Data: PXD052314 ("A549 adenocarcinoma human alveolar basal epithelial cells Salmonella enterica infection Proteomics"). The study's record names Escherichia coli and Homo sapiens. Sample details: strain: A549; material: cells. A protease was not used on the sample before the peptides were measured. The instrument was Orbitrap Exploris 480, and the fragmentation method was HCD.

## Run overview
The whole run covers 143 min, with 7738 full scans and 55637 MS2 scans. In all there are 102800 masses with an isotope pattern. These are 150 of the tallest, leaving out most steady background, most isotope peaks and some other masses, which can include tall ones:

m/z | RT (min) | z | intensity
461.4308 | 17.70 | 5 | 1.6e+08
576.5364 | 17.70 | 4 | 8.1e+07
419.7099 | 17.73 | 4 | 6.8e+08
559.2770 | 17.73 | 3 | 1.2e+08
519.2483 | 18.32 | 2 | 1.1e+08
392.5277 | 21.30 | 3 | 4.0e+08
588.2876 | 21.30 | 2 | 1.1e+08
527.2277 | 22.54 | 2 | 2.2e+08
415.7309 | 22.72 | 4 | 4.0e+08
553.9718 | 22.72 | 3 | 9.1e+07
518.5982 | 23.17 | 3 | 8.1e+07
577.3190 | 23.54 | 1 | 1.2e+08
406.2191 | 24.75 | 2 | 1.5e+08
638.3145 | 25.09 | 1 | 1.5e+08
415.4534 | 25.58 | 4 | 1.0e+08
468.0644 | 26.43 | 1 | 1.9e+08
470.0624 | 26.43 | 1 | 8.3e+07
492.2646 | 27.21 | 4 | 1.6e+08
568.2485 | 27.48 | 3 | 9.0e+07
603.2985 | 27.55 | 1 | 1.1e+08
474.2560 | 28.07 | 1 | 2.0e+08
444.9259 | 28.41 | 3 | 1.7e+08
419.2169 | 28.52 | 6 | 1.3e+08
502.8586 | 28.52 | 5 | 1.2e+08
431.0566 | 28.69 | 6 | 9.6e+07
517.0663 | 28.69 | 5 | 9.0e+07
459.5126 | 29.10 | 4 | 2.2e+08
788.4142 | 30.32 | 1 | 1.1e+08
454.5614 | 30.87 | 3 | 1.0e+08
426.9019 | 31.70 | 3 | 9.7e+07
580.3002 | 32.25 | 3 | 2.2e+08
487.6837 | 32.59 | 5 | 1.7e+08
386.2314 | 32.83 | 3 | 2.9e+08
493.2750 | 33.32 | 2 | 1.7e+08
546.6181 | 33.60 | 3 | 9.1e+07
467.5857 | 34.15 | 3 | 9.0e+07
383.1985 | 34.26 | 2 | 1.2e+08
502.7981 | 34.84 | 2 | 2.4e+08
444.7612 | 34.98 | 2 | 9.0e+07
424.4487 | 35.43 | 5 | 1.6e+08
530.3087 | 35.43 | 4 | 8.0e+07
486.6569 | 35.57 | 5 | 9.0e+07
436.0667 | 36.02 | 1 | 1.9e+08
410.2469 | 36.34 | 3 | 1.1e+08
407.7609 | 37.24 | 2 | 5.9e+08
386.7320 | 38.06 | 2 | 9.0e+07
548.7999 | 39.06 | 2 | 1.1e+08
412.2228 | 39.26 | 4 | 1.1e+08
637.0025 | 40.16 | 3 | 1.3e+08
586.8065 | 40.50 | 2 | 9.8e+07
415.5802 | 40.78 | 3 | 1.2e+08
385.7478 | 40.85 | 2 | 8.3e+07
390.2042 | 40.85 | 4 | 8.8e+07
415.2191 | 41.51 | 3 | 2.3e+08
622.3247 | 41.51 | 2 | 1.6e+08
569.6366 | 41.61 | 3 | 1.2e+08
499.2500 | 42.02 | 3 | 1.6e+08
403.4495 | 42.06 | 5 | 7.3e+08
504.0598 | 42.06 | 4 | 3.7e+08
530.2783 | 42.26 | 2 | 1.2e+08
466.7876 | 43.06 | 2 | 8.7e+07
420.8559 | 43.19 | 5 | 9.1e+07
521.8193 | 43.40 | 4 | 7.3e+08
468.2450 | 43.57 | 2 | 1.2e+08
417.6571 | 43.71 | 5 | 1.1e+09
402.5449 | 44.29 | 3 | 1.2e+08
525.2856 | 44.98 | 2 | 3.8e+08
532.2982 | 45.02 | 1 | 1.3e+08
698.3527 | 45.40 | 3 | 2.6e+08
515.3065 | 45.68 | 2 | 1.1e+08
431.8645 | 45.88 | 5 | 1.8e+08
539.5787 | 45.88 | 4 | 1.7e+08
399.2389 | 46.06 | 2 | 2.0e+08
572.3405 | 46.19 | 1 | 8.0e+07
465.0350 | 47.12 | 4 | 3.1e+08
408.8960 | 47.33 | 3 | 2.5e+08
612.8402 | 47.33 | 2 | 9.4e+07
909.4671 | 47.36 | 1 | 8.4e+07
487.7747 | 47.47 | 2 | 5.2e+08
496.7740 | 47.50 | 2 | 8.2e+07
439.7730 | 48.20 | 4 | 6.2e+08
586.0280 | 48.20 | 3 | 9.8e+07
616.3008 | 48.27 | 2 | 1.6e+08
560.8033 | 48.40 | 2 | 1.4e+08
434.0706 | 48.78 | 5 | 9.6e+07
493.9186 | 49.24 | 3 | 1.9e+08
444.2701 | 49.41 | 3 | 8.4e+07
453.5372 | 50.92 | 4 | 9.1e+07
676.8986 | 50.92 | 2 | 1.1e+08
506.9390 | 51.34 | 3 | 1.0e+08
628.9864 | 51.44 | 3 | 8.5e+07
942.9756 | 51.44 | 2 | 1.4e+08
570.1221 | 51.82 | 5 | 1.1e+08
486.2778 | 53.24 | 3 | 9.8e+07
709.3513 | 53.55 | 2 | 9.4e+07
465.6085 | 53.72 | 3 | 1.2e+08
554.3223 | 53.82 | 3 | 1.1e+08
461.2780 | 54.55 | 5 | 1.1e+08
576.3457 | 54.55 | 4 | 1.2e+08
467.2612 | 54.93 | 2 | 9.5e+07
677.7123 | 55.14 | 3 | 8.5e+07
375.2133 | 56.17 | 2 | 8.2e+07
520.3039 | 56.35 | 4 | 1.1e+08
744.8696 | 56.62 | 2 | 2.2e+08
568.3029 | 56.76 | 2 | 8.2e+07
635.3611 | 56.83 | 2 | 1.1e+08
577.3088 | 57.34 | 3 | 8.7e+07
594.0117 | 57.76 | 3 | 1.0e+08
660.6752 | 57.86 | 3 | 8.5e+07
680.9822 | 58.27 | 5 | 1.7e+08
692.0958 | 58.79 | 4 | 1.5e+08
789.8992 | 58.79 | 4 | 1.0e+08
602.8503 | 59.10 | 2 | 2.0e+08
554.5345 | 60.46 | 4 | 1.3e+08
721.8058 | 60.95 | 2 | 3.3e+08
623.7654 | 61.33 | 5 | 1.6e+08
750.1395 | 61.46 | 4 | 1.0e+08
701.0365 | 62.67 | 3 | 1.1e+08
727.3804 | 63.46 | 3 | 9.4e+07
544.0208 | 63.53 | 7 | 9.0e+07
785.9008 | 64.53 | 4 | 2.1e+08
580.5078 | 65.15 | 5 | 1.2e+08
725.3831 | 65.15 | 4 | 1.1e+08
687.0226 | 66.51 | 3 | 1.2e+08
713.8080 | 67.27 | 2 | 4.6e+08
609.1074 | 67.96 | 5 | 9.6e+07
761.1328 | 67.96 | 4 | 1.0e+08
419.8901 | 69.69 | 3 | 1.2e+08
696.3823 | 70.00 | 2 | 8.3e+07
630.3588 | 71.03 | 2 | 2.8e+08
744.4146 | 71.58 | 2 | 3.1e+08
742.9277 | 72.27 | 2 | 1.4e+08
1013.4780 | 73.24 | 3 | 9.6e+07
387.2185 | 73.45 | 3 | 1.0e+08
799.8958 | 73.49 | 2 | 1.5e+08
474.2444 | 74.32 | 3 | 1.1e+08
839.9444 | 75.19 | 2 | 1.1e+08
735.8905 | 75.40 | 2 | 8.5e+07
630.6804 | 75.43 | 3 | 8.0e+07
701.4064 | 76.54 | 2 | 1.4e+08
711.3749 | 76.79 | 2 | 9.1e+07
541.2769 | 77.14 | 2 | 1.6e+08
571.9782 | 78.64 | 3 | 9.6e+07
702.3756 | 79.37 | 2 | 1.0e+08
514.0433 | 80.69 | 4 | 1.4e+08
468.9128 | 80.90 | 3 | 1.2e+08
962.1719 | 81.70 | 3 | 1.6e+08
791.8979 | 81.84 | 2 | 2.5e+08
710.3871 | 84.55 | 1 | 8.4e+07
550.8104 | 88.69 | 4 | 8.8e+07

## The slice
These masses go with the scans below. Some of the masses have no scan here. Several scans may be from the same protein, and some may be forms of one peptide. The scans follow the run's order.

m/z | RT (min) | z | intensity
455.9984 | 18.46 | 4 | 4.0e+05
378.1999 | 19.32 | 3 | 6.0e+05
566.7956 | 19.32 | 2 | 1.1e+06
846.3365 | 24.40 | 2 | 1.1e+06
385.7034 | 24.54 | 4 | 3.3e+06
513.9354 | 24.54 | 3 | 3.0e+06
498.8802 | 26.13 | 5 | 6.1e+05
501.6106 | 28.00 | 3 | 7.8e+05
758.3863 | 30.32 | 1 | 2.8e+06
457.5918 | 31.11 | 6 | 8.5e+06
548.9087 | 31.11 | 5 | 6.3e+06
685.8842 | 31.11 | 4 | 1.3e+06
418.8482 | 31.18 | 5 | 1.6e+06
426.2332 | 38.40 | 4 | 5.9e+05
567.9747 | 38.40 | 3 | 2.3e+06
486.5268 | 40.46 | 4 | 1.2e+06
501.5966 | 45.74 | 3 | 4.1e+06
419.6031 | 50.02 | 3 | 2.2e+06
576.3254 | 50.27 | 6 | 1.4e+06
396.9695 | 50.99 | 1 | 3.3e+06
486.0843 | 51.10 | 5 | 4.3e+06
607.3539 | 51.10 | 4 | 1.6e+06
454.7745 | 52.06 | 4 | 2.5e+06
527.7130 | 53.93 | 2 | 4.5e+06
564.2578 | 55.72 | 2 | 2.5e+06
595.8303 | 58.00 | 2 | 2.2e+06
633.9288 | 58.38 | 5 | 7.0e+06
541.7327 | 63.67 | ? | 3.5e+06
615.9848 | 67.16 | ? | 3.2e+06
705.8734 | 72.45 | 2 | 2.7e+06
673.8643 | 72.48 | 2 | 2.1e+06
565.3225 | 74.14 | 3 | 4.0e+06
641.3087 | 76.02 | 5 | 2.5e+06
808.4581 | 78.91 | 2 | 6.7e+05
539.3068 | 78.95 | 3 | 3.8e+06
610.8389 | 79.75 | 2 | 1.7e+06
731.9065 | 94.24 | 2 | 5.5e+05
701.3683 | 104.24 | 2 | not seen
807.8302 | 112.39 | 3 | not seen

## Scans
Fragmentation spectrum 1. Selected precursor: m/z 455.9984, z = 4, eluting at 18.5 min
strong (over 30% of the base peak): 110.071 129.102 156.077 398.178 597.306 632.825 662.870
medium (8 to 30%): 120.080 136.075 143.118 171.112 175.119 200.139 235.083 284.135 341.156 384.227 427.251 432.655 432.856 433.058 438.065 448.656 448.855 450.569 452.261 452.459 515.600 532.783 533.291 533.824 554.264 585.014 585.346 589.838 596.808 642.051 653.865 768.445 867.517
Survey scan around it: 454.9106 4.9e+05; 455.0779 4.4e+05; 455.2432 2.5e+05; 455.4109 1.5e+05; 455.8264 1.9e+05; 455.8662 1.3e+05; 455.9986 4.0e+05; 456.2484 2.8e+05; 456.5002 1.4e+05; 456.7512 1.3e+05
Peak annotations: y1 +H 156.08, y3 +GA 284.14, y4 +G 341.16, y5 +G 398.18, y7 +GV 554.26, b14^2+ 662.87, b11-H2O^2+ 533.29, b12-H2O^2+ 589.84, b14-H2O^2+ 653.87, imm. H 110.07
Sequences that fit: {"EEAKVARKGGGLAGVGGGAH": "90%"}

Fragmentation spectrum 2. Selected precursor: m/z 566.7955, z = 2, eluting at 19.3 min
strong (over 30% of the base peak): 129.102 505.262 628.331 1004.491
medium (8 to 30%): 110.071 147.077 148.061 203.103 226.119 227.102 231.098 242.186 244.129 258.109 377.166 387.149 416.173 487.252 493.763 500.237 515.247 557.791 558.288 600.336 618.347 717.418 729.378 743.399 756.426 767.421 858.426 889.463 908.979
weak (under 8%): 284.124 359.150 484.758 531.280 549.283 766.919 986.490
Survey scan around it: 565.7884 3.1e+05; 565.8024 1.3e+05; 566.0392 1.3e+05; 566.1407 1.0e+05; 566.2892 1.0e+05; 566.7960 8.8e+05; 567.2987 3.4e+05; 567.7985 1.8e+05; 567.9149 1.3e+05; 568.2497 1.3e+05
Peak annotations: y2 +GA 147.08, y4 +TE 377.17, y5 +K 505.26, y6 +I 618.35, y7 +V 717.42, y9 +GD 889.46, y10 +D 1004.49, b2 +KD 244.13, b4 +GD 416.17, b5 +V 515.25, b6 +I 628.33, b7 +K 756.43, b9^2+ +TE 493.76, y3-H2O 258.11, y5-H2O 487.25, y6-H2O 600.34, b2-H2O 226.12, b2-NH3 227.10, b3-NH3 284.12, b9-H2O^2+ 484.76, precursor-H2O^2+ 557.79, precursor-NH3^2+ 558.29, internal TE-CO 203.10, internal TE 231.10, internal IK 242.19, internal DGDV 387.15
Sequences that fit: {"KDGDVIKTEGA": "99%"}

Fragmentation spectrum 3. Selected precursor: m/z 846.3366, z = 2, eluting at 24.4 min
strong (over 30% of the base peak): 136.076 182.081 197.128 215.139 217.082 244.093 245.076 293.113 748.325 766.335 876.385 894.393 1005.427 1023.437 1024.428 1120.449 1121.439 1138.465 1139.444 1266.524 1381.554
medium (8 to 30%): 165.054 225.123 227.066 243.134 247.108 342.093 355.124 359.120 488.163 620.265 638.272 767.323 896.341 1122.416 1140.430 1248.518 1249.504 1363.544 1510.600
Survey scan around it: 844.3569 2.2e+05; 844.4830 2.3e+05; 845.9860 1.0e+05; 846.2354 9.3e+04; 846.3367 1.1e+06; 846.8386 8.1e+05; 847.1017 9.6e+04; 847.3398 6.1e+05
Peak annotations: y1 +Y 182.08, b2 +EI 243.13, b5 +EEH 638.27, b6 +Q 766.34, b7 +Q 894.39, b8 +E 1023.44, b9 +D 1138.47, b10 +Q 1266.52, b11 +D 1381.55, b12 +E 1510.60, y2-H2O 293.11, b2-H2O 225.12, b5-H2O 620.27, b6-H2O 748.33, b7-H2O 876.39, b8-H2O 1005.43, b9-H2O 1120.45, b9-NH3 1121.44, b10-H2O 1248.52, b10-NH3 1249.50, b11-H2O 1363.54, a2 215.14, internal ED-CO 217.08, internal ED-H2O 227.07, internal DQ 244.09, internal ED 245.08, internal DQD 359.12, internal EDQD 488.16, imm. Y 136.08
Sequences that fit: {"EIEEHQQEDQDEY": "99%"}

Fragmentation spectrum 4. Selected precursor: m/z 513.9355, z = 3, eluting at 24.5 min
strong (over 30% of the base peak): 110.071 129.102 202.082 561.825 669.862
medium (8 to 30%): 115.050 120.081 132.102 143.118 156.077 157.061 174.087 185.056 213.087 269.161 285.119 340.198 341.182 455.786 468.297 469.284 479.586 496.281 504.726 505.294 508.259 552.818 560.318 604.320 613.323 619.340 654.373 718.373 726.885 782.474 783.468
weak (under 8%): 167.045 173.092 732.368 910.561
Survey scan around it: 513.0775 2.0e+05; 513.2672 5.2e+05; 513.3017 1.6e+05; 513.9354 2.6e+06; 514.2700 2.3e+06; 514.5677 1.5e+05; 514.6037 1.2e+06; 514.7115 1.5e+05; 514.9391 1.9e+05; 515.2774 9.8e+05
Peak annotations: y1 +L 132.10, y2 +H 269.16, y3 +A 340.20, y4 +K 468.30, y5 +W 654.37, y6 +K 782.47, y7 +K 910.56, y7^2+ 455.79, y9^2+ +PD 561.83, y10^2+ +D 619.34, y11^2+ +T 669.86, y12^2+ +N 726.89, b2 +SN 202.08, y9-H2O^2+ 552.82, y12-NH3^2+ 718.37, b2-NH3 185.06, b3-H2O 285.12, a2 174.09, precursor-NH3^3+ 508.26, internal DP 213.09, internal PDK 341.18, imm. H 110.07
Sequences that fit: {"SNTDPDKKWKAHL": "99%"}

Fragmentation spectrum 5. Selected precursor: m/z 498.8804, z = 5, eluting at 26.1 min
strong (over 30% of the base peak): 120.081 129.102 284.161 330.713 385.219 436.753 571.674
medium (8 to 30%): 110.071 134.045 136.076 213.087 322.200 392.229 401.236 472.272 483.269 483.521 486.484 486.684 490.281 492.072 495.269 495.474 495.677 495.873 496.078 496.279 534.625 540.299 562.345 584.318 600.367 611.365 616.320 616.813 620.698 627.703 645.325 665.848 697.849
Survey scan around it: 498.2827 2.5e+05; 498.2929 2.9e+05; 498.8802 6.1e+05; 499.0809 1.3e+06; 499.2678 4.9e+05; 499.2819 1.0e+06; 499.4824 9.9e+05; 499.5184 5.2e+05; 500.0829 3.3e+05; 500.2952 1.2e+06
Peak annotations: y5^2+ 330.71, y7^2+ +PD 436.75, y11^2+ 645.33, b2^2+ +KK 129.10, b14^3+ 540.30, y5-NH3^2+ 322.20, precursor-NH3^5+ 495.47, imm. F 120.08, precursor-NH3^5+ iso1 495.68, precursor-NH3^5+ iso2 495.87, precursor-NH3^5+ iso3 496.08
Sequences that fit: {"KKLEKEGKIFSNTDPDKKWKA": "60%"}

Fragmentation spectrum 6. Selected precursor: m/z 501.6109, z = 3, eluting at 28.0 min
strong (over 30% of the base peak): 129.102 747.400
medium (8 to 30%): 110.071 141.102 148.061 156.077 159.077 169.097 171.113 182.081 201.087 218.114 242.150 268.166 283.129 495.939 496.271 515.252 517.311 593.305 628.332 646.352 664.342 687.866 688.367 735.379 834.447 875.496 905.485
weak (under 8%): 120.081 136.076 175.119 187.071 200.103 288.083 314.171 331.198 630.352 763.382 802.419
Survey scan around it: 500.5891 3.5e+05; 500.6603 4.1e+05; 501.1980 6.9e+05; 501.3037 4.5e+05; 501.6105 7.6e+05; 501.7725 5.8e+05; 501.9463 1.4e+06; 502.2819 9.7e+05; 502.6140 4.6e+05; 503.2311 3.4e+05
Against scan 2, this peptide measures about 370.23 Da heavier. Recurring here: that scan's b5 and b6. Moved by the same mass: scan 2's y2 to 517.31 (y5 here), y4 to 747.40 (y7 here), y5 to 875.50 (y8 here).
Peak annotations: y1 +R 175.12, y5 517.31, y6 +E 646.35, y7 +T 747.40, y8 +K 875.50, y12^2+ 630.35, y13^2+ +D 687.87, b5 515.25, b6 +I 628.33, precursor-NH3^3+ 495.94, internal DGD 288.08, precursor-NH3^3+ iso1 496.27, y13^2+ iso1 688.37
Sequences that fit: {"KDGDVIKTEGATLR": "99%"}

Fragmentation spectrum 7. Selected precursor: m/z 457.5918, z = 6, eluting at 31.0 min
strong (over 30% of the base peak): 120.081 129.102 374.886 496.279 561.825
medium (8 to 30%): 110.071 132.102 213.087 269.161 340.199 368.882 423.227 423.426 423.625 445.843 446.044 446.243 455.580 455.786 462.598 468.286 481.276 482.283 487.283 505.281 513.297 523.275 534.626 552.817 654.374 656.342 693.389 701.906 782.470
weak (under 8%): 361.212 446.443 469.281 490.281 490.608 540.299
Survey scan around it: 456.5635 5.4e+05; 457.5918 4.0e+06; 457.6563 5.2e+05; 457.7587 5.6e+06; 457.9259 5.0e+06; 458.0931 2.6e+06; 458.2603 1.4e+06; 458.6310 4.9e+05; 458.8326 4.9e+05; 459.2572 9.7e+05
Relative to scan 4, this peptide measures about 1200.72 Da heavier. Recurring here: scan 4's y1, y2, y3, y5, y6, y7^2+ and y9^2+.
Peak annotations: y1 +L 132.10, y2 +H 269.16, y3 +A 340.20, y5 +WK 654.37, y6 +K 782.47, y7^2+ +K 455.79, y8^2+ +D 513.30, y9^2+ +P 561.83, y9^3+ 374.89, b2^2+ +KK 129.10, b12^2+ 701.91, b14^3+ +TD 540.30, y9-H2O^2+ 552.82, b12-NH3^2+ 693.39, internal DP 213.09, internal PDKK 469.28, internal WKAH 523.28, imm. H 110.07, imm. F 120.08
Sequences that fit: {"KKLEKEGKIFSNTDPDKKWKAHL": "99%"}

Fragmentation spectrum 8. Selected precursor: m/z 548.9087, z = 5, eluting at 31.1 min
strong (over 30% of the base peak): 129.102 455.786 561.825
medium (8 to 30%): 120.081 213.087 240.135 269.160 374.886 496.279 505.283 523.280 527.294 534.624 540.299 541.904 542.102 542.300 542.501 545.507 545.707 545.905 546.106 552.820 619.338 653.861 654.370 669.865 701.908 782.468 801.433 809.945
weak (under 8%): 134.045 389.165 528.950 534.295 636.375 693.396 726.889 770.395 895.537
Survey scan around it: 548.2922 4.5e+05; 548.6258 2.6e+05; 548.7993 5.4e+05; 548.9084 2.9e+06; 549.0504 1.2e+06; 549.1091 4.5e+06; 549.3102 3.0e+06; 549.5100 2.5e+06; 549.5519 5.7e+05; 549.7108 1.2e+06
Same neutral mass as scan 7, in a different charge state and at about the same time. Shared peaks include scan 7's b12^2+, b14^3+, y2, y5, y6, y7^2+, y9^2+ and y9^3+.
Peak annotations: y2 +HL 269.16, y5 +WKA 654.37, y6 +K 782.47, y7^2+ +K 455.79, y9^2+ +PD 561.83, y9^3+ 374.89, y10^2+ +D 619.34, y11^2+ +T 669.87, y12^2+ +N 726.89, y13^2+ +S 770.40, b2^2+ +KK 129.10, b12^2+ 701.91, b14^2+ +TD 809.95, b14^3+ 540.30, y9-H2O^2+ 552.82, b11-NH3^2+ 636.38, b12-NH3^2+ 693.40, b14-NH3^2+ 801.43, precursor-NH3^5+ 545.51, internal DP 213.09, internal WKAH 523.28, imm. F 120.08, precursor-NH3^5+ iso1 545.71, precursor-NH3^5+ iso2 545.91, precursor-NH3^5+ iso3 546.11
Sequences that fit: {"KKLEKEGKIFSNTDPDKKWKAHL": "90%"}

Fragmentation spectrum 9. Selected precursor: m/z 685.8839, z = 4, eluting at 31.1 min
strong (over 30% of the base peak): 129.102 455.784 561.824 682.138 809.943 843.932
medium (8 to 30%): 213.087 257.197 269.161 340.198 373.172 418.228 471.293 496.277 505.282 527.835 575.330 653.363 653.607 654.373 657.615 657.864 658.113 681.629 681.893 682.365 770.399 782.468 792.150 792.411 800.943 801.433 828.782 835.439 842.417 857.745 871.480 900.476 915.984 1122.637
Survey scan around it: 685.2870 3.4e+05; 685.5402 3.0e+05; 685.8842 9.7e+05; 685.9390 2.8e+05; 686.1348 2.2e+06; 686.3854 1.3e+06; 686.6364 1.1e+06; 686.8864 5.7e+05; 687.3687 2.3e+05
Same neutral mass as scan 8, in a different charge state and at about the same time. The peaks in common include scan 8's b2^2+, b14^2+, y2, y5, y6, y7^2+, y9^2+ and y13^2+.
Peak annotations: y2 +HL 269.16, y3 +A 340.20, y5 +WK 654.37, y6 +K 782.47, y7^2+ +K 455.78, y9 +PD 1122.64, y9^2+ 561.82, y13^2+ 770.40, y14^2+ +F 843.93, y15^2+ +I 900.48, y21^3+ 828.78, y22^3+ +K 871.48, b2 +KK 257.20, b2^2+ 129.10, b8^2+ 471.29, b9^2+ +I 527.84, b14^2+ 809.94, b16^2+ +PD 915.98, b14-H2O^2+ 800.94, b14-NH3^2+ 801.43, precursor-NH3^4+ 681.63, internal DP 213.09
Sequences that fit: {"KKLEKEGKIFSNTDPDKKWKAHL": "99%"}

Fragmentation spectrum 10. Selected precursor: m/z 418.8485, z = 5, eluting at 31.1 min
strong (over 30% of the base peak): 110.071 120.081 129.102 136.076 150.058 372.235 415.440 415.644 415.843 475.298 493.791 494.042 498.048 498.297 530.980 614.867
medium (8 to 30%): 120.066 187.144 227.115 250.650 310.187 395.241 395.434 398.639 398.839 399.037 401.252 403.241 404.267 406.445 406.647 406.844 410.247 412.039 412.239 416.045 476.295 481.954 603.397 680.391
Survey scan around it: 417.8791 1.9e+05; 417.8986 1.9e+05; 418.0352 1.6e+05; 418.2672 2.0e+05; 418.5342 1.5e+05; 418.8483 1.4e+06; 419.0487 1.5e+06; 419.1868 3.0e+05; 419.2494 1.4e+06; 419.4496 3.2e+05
Peak annotations: y1 +T 120.07, y4 +ARK 475.30, y5 +K 603.40, y12^3+ 481.95, y13^3+ +F 530.98, b3 +SRK 372.24, b4^2+ +Q 250.65, b10^2+ 614.87, b10^3+ 410.25, b11^2+ +M 680.39, b2-NH3 227.12, precursor-NH3^5+ 415.44, imm. F 120.08, precursor-NH3^5+ iso1 415.64, precursor-NH3^5+ iso2 415.84, precursor-NH3^5+ iso3 416.05
Sequences that fit: {"SRKQFQLRALMQKARKT": "99%"}

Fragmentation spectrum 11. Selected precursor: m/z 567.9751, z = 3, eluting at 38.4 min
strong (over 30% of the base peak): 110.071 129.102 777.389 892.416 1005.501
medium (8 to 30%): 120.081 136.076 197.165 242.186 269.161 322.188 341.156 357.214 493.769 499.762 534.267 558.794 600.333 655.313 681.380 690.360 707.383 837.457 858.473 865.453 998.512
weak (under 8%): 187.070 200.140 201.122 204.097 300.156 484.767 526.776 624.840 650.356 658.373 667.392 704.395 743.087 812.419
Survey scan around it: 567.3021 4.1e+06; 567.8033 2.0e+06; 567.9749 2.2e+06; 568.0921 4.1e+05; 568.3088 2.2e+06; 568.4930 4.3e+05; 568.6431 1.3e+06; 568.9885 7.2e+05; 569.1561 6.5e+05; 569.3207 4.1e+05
Peak annotations: y2 +NA 204.10, y3 +H 341.16, y6 +PVI 650.36, y7 +G 707.38, y10 +PGH 998.51, y10^2+ 499.76, b2 +KA 200.14, b6 704.40, b8 +PG 858.47, b10^2+ +HG 526.78, b12^2+ +PV 624.84, b13^2+ +I 681.38, y2-NH3 187.07, y7-NH3 690.36, internal ADI 300.16, imm. H 110.07, imm. Y 136.08
Sequences that fit: {"KADIIYPGHGPVIHNA": "99%"}

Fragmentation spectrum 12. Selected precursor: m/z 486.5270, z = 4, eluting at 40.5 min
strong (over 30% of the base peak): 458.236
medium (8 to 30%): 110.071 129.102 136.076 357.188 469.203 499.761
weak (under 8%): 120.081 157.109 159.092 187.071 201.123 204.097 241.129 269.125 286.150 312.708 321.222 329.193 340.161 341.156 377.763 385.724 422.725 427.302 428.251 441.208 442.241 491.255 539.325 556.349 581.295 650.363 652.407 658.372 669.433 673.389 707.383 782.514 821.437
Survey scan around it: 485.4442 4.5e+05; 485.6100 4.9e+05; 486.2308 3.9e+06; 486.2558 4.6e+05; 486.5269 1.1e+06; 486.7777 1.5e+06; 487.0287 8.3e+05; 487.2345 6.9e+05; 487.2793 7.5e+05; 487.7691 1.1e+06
Compared with scan 11, the neutral mass is about 241.18 Da heavier. Shared peaks include that scan's y2, y3, y6, y7 and y10^2+.
Peak annotations: y2 +NA 204.10, y3 +H 341.16, y6 +PVI 650.36, y7 +G 707.38, y8^2+ +H 422.73, y10^2+ +PG 499.76, y11^2+ +Y 581.30, b5 556.35, b6 +I 669.43, b7 +I 782.51, y2-NH3 187.07, y10-NH3^2+ 491.26, b5-NH3 539.33, b6-NH3 652.41, internal IKAD 428.25, imm. H 110.07, imm. Y 136.08
Sequences that fit: {"KIKADIIYPGHGPVIHNA": "99%"}

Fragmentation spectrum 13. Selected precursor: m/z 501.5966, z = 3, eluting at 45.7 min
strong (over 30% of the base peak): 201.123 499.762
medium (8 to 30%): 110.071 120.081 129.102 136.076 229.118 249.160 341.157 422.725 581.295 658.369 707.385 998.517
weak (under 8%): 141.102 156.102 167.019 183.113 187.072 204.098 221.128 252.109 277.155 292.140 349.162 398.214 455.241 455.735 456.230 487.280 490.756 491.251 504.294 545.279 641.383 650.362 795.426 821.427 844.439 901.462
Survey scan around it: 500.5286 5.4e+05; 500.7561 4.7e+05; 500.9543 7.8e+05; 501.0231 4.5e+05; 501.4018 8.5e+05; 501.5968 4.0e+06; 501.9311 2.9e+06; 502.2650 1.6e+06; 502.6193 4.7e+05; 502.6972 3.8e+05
Relative to scan 11, the neutral mass is about 199.14 Da lighter. Recurring here: that scan's y2, y3, y6, y7, y10 and y10^2+.
Peak annotations: y2 +NA 204.10, y3 +H 341.16, y5^2+ +VI 277.16, y6 +P 650.36, y7 +G 707.39, y8 +H 844.44, y8^2+ 422.73, y9 +G 901.46, y10 +P 998.52, y10^2+ 499.76, y11^2+ +Y 581.30, b2 +DI 229.12, y2-NH3 187.07, y10-NH3^2+ 491.25, a2 201.12, internal HN 252.11, internal PGH 292.14, internal PGHG 349.16, imm. H 110.07, imm. Y 136.08
Sequences that fit: {"DIIYPGHGPVIHNA": "99%"}

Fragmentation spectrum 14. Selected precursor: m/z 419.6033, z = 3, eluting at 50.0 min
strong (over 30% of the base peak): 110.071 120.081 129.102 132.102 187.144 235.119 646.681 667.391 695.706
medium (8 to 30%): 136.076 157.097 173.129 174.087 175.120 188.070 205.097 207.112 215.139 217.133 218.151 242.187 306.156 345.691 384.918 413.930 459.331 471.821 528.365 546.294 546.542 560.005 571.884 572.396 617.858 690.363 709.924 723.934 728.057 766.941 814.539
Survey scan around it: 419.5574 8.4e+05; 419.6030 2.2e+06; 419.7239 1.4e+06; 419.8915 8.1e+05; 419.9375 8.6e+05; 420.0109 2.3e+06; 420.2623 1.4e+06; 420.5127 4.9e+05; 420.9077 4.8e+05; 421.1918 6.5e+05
Peak annotations: y2 +KA 218.15, y4 +KI 459.33, y7 +ELL 814.54, y8^2+ +K 471.82, y9^2+ +L 528.37, y10^2+ +S 571.88, a2 174.09, precursor-NH3^3+ 413.93
Sequences that fit: {"NSLKELLKIKA": "90%"}

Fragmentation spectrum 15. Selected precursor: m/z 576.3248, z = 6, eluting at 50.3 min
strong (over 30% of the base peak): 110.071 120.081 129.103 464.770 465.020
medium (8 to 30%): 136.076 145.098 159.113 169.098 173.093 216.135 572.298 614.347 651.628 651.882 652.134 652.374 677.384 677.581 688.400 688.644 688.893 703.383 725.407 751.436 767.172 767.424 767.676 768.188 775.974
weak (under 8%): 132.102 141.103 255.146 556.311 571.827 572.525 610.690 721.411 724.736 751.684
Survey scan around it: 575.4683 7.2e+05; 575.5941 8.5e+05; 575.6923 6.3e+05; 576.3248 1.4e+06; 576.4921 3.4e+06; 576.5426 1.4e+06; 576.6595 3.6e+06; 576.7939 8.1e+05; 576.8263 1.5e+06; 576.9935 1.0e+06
Peak annotations: none made
Sequences that fit: no peptide assigned

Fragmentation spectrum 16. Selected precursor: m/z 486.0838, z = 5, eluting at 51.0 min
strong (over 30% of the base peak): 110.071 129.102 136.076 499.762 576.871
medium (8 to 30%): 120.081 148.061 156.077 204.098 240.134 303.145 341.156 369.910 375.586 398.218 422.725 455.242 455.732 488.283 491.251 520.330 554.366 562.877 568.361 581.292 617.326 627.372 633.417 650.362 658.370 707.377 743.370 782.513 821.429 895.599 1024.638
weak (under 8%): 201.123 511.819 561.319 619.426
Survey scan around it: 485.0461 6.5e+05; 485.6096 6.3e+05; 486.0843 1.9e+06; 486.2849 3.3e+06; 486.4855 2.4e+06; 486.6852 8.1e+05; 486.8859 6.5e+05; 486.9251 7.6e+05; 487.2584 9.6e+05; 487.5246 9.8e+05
Against scan 12, this peptide measures about 483.30 Da heavier. Shared peaks include scan 12's y2, y3, y6, y7, y8^2+, y10^2+ and y11^2+.
Peak annotations: y2 +NA 204.10, y3 +H 341.16, y6 +PVI 650.36, y7 +G 707.38, y8^2+ +H 422.73, y10^2+ +PG 499.76, y11^2+ +Y 581.29, b9^2+ 520.33, b10^2+ +I 576.87, b11^2+ +I 633.42, y10-NH3^2+ 491.25, y14-NH3^2+ 743.37, b2-H2O 240.13, b9-NH3^2+ 511.82, b10-NH3^2+ 568.36, imm. H 110.07, imm. Y 136.08
Sequences that fit: {"KELLKIKADIIYPGHGPVIHNA": "90%"}

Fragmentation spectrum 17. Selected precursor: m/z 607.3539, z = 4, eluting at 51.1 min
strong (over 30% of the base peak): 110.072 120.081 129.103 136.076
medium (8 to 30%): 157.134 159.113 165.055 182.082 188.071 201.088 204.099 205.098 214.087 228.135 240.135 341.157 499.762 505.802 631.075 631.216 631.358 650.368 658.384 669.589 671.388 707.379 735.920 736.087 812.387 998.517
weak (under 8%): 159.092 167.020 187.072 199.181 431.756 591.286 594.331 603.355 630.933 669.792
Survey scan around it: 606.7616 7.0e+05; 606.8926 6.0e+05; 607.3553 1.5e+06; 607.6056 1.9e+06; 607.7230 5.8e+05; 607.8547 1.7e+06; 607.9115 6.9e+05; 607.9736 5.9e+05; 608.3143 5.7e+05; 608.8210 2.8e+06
Same neutral mass as scan 16, in a different charge state and at about the same time. Recurring here: scan 16's y2, y3, y6, y7 and y10^2+.
Peak annotations: y2 +NA 204.10, y3 +H 341.16, y6 +PVI 650.37, y7 +G 707.38, y10 +PGH 998.52, y10^2+ 499.76, b18^3+ 658.38, y2-NH3 187.07, b2-H2O 240.14, imm. H 110.07, imm. Y 136.08
Sequences that fit: {"KELLKIKADIIYPGHGPVIHNA": "90%"}

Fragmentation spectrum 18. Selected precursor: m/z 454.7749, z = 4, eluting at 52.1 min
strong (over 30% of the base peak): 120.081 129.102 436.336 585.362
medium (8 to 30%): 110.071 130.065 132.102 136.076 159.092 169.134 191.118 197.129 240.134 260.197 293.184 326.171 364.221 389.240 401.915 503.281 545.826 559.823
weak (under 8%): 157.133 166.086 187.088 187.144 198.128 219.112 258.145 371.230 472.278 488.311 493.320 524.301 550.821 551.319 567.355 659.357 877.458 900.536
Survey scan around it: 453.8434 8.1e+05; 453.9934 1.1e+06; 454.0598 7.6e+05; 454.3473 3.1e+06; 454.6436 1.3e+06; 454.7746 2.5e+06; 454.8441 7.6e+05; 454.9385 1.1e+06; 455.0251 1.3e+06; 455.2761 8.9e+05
Peak annotations: y1 +L 132.10, y2 +K 260.20, y3 +E 389.24, y4 +V 488.31, y5 +P 585.36, y5^2+ 293.18, b2 +AF 219.11, b8 877.46, b9^2+ +K 503.28, b10^2+ +I 559.82, y3-H2O 371.23, y5-H2O 567.36, b10-H2O^2+ 550.82, a2 191.12, internal PVE 326.17, imm. F 120.08, b10-H2O^2+ iso1 551.32
Sequences that fit: {"AFKKMGVDKIIPVEKL": "99%"}

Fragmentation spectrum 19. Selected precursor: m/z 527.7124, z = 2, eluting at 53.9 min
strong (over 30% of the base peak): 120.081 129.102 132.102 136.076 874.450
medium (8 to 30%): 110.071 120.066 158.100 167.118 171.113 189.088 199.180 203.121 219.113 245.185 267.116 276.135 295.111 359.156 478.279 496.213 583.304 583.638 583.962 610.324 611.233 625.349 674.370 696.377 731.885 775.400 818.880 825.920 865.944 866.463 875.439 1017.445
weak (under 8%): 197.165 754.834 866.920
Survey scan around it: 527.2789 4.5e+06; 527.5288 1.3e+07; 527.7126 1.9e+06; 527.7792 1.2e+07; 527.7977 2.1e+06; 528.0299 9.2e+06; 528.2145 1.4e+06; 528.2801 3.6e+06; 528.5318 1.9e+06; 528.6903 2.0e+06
Peak annotations: none made
Sequences that fit: no reliable match

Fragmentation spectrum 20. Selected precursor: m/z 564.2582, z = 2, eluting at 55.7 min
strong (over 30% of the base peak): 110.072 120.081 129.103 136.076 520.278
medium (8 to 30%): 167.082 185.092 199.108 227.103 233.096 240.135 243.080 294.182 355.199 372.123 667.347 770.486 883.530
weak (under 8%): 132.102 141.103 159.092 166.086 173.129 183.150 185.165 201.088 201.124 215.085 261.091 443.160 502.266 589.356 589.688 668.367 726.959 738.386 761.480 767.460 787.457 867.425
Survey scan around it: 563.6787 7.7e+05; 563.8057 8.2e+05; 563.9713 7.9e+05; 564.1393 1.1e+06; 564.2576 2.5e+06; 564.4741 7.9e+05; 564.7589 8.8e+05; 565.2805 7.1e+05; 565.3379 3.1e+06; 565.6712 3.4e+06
Peak annotations: y1 +F 166.09, y2 +K 294.18, y4 +PE 520.28, y5 +F 667.35, y6 +A 738.39, y7 +E 867.43, b2 +EM 261.09, y4-H2O 502.27, b2-H2O 243.08, b3-H2O 372.12, b4-H2O 443.16, a2 233.10, internal PEK 355.20, imm. F 120.08
Sequences that fit: {"EMEAFPEKF": "99%"}

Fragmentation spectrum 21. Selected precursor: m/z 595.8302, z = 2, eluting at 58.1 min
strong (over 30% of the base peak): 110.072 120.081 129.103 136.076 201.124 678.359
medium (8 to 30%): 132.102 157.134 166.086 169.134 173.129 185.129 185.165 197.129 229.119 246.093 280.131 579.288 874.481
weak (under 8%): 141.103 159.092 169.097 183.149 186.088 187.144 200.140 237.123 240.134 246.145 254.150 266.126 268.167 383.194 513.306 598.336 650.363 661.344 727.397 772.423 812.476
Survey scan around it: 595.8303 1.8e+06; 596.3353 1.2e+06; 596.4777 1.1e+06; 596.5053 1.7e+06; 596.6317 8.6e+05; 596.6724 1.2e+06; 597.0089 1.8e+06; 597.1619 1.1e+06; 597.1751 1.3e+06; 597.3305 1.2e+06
Peak annotations: y1 +L 132.10, y2 +N 246.15, y5 +PVA 513.31, b2 +HQ 266.13, b5 +EIA 579.29, b6 +V 678.36, b8 +PV 874.48, y2-NH3 229.12, a6 650.36, internal AVP 268.17, imm. H 110.07
Sequences that fit: {"HQEIAVPVANL": "99%"}

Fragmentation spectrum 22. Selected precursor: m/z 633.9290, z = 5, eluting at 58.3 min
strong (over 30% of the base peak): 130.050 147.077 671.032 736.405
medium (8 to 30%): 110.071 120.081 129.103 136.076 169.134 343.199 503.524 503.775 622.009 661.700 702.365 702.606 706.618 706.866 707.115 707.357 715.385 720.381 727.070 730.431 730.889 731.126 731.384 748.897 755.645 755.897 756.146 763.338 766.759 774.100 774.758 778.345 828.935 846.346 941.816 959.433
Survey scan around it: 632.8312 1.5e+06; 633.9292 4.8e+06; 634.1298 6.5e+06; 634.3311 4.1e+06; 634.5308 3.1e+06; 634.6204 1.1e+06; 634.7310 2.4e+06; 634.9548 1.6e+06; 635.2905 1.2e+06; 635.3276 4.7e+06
Peak annotations: none made
Sequences that fit: unassigned

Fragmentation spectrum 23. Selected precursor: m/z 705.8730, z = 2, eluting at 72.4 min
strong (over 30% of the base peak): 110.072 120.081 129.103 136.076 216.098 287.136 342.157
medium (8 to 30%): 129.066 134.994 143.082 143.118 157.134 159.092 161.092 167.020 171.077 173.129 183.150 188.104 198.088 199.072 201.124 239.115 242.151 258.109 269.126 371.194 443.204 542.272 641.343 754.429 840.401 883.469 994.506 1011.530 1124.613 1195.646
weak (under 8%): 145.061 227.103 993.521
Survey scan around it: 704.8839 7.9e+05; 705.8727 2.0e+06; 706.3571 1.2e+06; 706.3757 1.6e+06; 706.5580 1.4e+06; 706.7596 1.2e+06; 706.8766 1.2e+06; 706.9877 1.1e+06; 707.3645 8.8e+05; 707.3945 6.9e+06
Peak annotations: y2 +HW 342.16, y3 +T 443.20, y4 +V 542.27, y5 +V 641.34, y6 +I 754.43, y7 +E 883.47, y8 +Q 1011.53, y9 +I 1124.61, y10 +A 1195.65, b2 +NT 216.10, b3 +A 287.14, y8-H2O 993.52, y8-NH3 994.51, b2-H2O 198.09, b2-NH3 199.07, b3-H2O 269.13, a2 188.10, internal VT-CO 173.13, internal VT 201.12, internal TH 239.12, internal IQ 242.15, internal QE 258.11, internal IQE 371.19, imm. H 110.07, imm. W 159.09
Sequences that fit: {"NTAIQEIVVTHW": "99%"}

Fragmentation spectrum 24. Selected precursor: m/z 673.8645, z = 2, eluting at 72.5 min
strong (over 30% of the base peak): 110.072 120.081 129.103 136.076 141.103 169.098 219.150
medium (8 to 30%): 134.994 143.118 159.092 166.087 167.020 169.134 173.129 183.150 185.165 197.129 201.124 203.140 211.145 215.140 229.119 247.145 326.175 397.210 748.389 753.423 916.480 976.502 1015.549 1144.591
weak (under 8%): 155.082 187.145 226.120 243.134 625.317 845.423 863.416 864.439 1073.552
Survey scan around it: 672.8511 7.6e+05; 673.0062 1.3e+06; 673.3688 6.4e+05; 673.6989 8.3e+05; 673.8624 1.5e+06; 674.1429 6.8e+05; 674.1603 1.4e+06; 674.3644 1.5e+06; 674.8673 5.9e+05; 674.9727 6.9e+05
Peak annotations: y2 +IA 203.14, b2 +AP 169.10, b4 +LD 397.21, b6 +LD 625.32, b7 +K 753.42, b8 +Y 916.48, b9 +V 1015.55, b10 +E 1144.59, a2 141.10, internal PLD 326.18, imm. Y 136.08
Sequences that fit: {"APLDLDKYVEIA": "99%"}

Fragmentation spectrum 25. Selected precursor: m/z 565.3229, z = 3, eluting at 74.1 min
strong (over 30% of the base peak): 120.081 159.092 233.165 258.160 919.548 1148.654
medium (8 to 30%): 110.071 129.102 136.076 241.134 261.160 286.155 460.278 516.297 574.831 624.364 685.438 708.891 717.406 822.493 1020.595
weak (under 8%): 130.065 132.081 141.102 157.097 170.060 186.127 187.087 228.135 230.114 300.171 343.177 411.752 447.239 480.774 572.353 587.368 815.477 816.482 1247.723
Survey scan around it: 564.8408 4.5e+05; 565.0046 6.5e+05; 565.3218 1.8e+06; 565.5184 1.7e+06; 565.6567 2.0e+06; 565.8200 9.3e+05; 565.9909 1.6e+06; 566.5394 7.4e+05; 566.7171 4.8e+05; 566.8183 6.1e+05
Peak annotations: y5 572.35, y6 +L 685.44, y7 +H 822.49, y7^2+ 411.75, y8 +P 919.55, y8^2+ 460.28, y9 +T 1020.60, y11 +GA 1148.65, y11^2+ 574.83, y12 +V 1247.72, y12^2+ 624.36, y13^2+ +W 717.41, y14^3+ +L 516.30, b2 +FL 261.16, b3 +W 447.24, y13-NH3^2+ 708.89, a2 233.17, internal VG-CO 129.10, internal VG 157.10, internal NL 228.14, internal GAT 230.11, internal WV-CO 258.16, internal WV 286.16, internal LW 300.17, internal WVG 343.18, imm. H 110.07, imm. F 120.08, imm. W 159.09
Sequences that fit: {"FLWVGATPHLRNLAV": "99%"}

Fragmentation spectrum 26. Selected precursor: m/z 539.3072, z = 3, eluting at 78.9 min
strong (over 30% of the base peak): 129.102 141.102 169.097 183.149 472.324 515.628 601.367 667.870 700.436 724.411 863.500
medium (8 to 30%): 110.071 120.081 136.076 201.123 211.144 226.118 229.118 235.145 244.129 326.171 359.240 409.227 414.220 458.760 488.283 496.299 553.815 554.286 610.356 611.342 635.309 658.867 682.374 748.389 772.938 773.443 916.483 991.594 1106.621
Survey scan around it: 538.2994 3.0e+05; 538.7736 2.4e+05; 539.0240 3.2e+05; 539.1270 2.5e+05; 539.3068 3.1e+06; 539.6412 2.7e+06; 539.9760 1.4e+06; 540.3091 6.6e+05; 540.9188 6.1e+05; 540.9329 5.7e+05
Compared with scan 24, this peptide measures about 269.19 Da heavier. The peaks in common include scan 24's b2 and b8. Shifted by that mass: that scan's y2 to 472.32 (y4 here).
Peak annotations: y3 +ARL 359.24, y4 +I 472.32, y5 +E 601.37, y6 +V 700.44, y7 +Y 863.50, y8 +K 991.59, y8^2+ 496.30, y9 +D 1106.62, y9^2+ 553.82, y10^2+ +L 610.36, y11^2+ +D 667.87, y12^2+ +L 724.41, y13^2+ +P 772.94, y13^3+ 515.63, b2 +AP 169.10, b8 916.48, y11-H2O^2+ 658.87, a2 141.10, internal PL-CO 183.15, internal LD-CO 201.12, internal PL 211.14, internal LD 229.12, internal DK 244.13, internal PLD 326.17, internal PLDLD 554.29, internal PLDLDK 682.37, imm. Y 136.08, y13^2+ iso1 773.44
Sequences that fit: {"APLDLDKYVEIARL": "99%"}

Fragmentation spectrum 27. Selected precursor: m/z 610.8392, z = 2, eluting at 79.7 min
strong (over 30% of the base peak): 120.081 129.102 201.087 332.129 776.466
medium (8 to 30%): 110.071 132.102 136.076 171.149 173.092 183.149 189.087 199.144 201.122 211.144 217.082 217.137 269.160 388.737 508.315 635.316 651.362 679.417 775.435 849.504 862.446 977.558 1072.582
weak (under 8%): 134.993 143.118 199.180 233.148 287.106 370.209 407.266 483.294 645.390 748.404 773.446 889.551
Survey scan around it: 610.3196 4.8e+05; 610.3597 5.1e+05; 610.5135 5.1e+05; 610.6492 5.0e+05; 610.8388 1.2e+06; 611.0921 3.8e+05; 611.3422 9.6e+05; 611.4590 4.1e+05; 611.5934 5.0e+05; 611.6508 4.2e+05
Peak annotations: y1 +L 132.10, y2 +H 269.16, y3 +T 370.21, y4 +L 483.29, y6 +PV 679.42, y7 +P 776.47, y7^2+ 388.74, y8 +L 889.55, b2 +AE 201.09, b3 +M 332.13, a2 173.09, internal LP-CO 183.15, internal LP 211.14, internal LPPV 407.27, internal PPVLT 508.32, imm. H 110.07
Sequences that fit: {"AEMLPPVLTHL": "99%"}

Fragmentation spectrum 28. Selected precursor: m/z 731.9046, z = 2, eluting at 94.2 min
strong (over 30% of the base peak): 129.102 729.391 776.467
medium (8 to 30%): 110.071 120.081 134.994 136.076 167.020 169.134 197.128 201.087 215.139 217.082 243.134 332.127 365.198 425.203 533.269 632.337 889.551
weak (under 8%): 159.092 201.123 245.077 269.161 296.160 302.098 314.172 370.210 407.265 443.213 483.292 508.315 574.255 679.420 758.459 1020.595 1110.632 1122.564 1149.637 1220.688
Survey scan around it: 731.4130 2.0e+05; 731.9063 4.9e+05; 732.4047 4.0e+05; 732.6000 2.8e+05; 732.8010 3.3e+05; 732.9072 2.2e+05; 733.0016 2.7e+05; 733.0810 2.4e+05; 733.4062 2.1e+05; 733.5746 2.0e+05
Compared with scan 27, the neutral mass is about 242.13 Da heavier. Recurring here: scan 27's y2, y3, y4, y6, y7 and y8. Shifted by that mass: scan 27's b2 to 443.21 (b4 here), b3 to 574.26 (b5 here).
Peak annotations: y2 +HL 269.16, y3 +T 370.21, y4 +L 483.29, y6 +PV 679.42, y7 +P 776.47, y8 +L 889.55, y9 +M 1020.60, y10 +E 1149.64, b2 +EL 243.13, b3 +A 314.17, b4 +E 443.21, b5 +M 574.26, y7-H2O 758.46, b3-H2O 296.16, b4-H2O 425.20, a2 215.14, internal PV-CO 169.13, internal PV 197.13, internal AE 201.09, internal AEM 332.13, internal LPPV 407.27, internal PPVLT 508.32, imm. H 110.07
Sequences that fit: {"ELAEMLPPVLTHL": "99%"}

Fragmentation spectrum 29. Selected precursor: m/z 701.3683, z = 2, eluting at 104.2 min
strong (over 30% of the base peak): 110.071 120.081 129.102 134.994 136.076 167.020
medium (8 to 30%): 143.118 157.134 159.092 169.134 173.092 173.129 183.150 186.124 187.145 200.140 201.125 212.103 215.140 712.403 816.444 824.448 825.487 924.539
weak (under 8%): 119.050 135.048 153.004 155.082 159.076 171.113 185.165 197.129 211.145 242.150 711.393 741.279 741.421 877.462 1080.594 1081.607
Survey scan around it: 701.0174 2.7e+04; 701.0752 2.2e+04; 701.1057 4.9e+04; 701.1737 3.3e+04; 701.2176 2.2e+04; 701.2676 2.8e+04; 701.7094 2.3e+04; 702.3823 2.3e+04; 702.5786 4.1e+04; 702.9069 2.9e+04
Peak annotations: none made
Sequences that fit: not identified

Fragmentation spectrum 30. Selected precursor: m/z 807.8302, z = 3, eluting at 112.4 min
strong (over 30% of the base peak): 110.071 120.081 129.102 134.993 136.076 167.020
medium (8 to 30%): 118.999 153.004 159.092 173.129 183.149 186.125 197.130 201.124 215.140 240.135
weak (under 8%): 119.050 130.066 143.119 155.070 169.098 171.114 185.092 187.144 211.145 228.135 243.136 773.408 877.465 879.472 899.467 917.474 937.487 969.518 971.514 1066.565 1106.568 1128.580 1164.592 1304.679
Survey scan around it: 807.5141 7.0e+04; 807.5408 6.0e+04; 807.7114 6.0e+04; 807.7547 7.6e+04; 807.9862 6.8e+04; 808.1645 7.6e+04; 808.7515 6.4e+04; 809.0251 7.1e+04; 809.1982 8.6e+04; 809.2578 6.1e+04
Peak annotations: none made
Sequences that fit: not identified

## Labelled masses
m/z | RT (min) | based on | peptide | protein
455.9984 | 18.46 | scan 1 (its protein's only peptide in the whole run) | EEAKVARKGGGLAGVGGGAH | TMEM102 (rests on one peptide)
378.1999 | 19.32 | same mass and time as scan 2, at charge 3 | KDGDVIKTEGA | LACTB2
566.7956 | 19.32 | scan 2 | KDGDVIKTEGA | LACTB2
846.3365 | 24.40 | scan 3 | EIEEHQQEDQDEY | MAPRE3
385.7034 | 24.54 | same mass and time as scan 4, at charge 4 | SNTDPDKKWKAHL | LACTB2
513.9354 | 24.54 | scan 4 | SNTDPDKKWKAHL | LACTB2
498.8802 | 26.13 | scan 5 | KKLEKEGKIFSNTDPDKKWKA (uncertain) | LACTB2, if the peptide is right
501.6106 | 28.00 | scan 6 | KDGDVIKTEGATLR | LACTB2
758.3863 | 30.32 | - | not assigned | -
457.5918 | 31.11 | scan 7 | KKLEKEGKIFSNTDPDKKWKAHL | LACTB2
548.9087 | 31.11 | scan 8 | KKLEKEGKIFSNTDPDKKWKAHL | LACTB2
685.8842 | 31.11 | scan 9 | KKLEKEGKIFSNTDPDKKWKAHL | LACTB2
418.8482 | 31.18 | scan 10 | SRKQFQLRALMQKARKT | TSG101
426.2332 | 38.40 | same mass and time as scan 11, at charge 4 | KADIIYPGHGPVIHNA | LACTB2
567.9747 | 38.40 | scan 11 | KADIIYPGHGPVIHNA | LACTB2
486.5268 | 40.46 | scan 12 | KIKADIIYPGHGPVIHNA | LACTB2
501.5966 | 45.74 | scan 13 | DIIYPGHGPVIHNA | LACTB2
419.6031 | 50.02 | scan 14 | NSLKELLKIKA | LACTB2
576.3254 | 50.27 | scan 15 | not assigned | -
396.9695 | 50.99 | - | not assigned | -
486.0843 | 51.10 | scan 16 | KELLKIKADIIYPGHGPVIHNA | LACTB2
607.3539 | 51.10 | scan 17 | KELLKIKADIIYPGHGPVIHNA | LACTB2
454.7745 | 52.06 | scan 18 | AFKKMGVDKIIPVEKL | MAPRE3
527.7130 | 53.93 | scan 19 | not assigned | -
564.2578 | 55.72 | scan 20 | EMEAFPEKF | PSMG4
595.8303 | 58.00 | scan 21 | HQEIAVPVANL | NPM3
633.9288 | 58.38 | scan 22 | not assigned | -
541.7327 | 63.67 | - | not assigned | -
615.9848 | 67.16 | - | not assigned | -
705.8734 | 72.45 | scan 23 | NTAIQEIVVTHW | LACTB2
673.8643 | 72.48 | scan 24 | APLDLDKYVEIA | PPP6C
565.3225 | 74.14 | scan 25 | FLWVGATPHLRNLAV | PSMG4
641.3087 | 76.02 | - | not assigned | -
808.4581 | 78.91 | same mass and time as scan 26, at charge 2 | APLDLDKYVEIARL | PPP6C
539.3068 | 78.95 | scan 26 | APLDLDKYVEIARL | PPP6C
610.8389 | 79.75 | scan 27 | AEMLPPVLTHL | NDRG3
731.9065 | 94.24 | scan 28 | ELAEMLPPVLTHL | NDRG3
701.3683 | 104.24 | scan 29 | not assigned | -
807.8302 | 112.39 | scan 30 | not assigned | -

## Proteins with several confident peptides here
- Scans 2, 4, 6, 7, 8, 9, 11, 12, 13, 14, 16, 17 and 23: 10 peptides of Endoribonuclease LACTB2 (LACTB2, Q53H82). These scans cover residues 67-78, 125-138, 182-206 and 266-288 of its 288 residues. Scan 5 may belong here too.
- Scans 3 and 18: 2 peptides of Microtubule-associated protein RP/EB family member 3 (MAPRE3, Q9UPY8). These scans cover residues 81-96 and 269-281 of its 281 residues.
- Scans 20 and 25: 2 peptides of Proteasome assembly chaperone 4 (PSMG4, Q5JS54). These scans cover residues 38-52 and 115-123 of its 123 residues.
- Scans 24 and 26: 2 peptides of Serine/threonine-protein phosphatase 6 catalytic subunit (PPP6C, O00743). These scans cover residues 2-15 of its 305 residues.
- Scans 27 and 28: 2 peptides of Protein NDRG3 (NDRG3, Q9UGV2). These scans cover residues 115-127 of its 375 residues.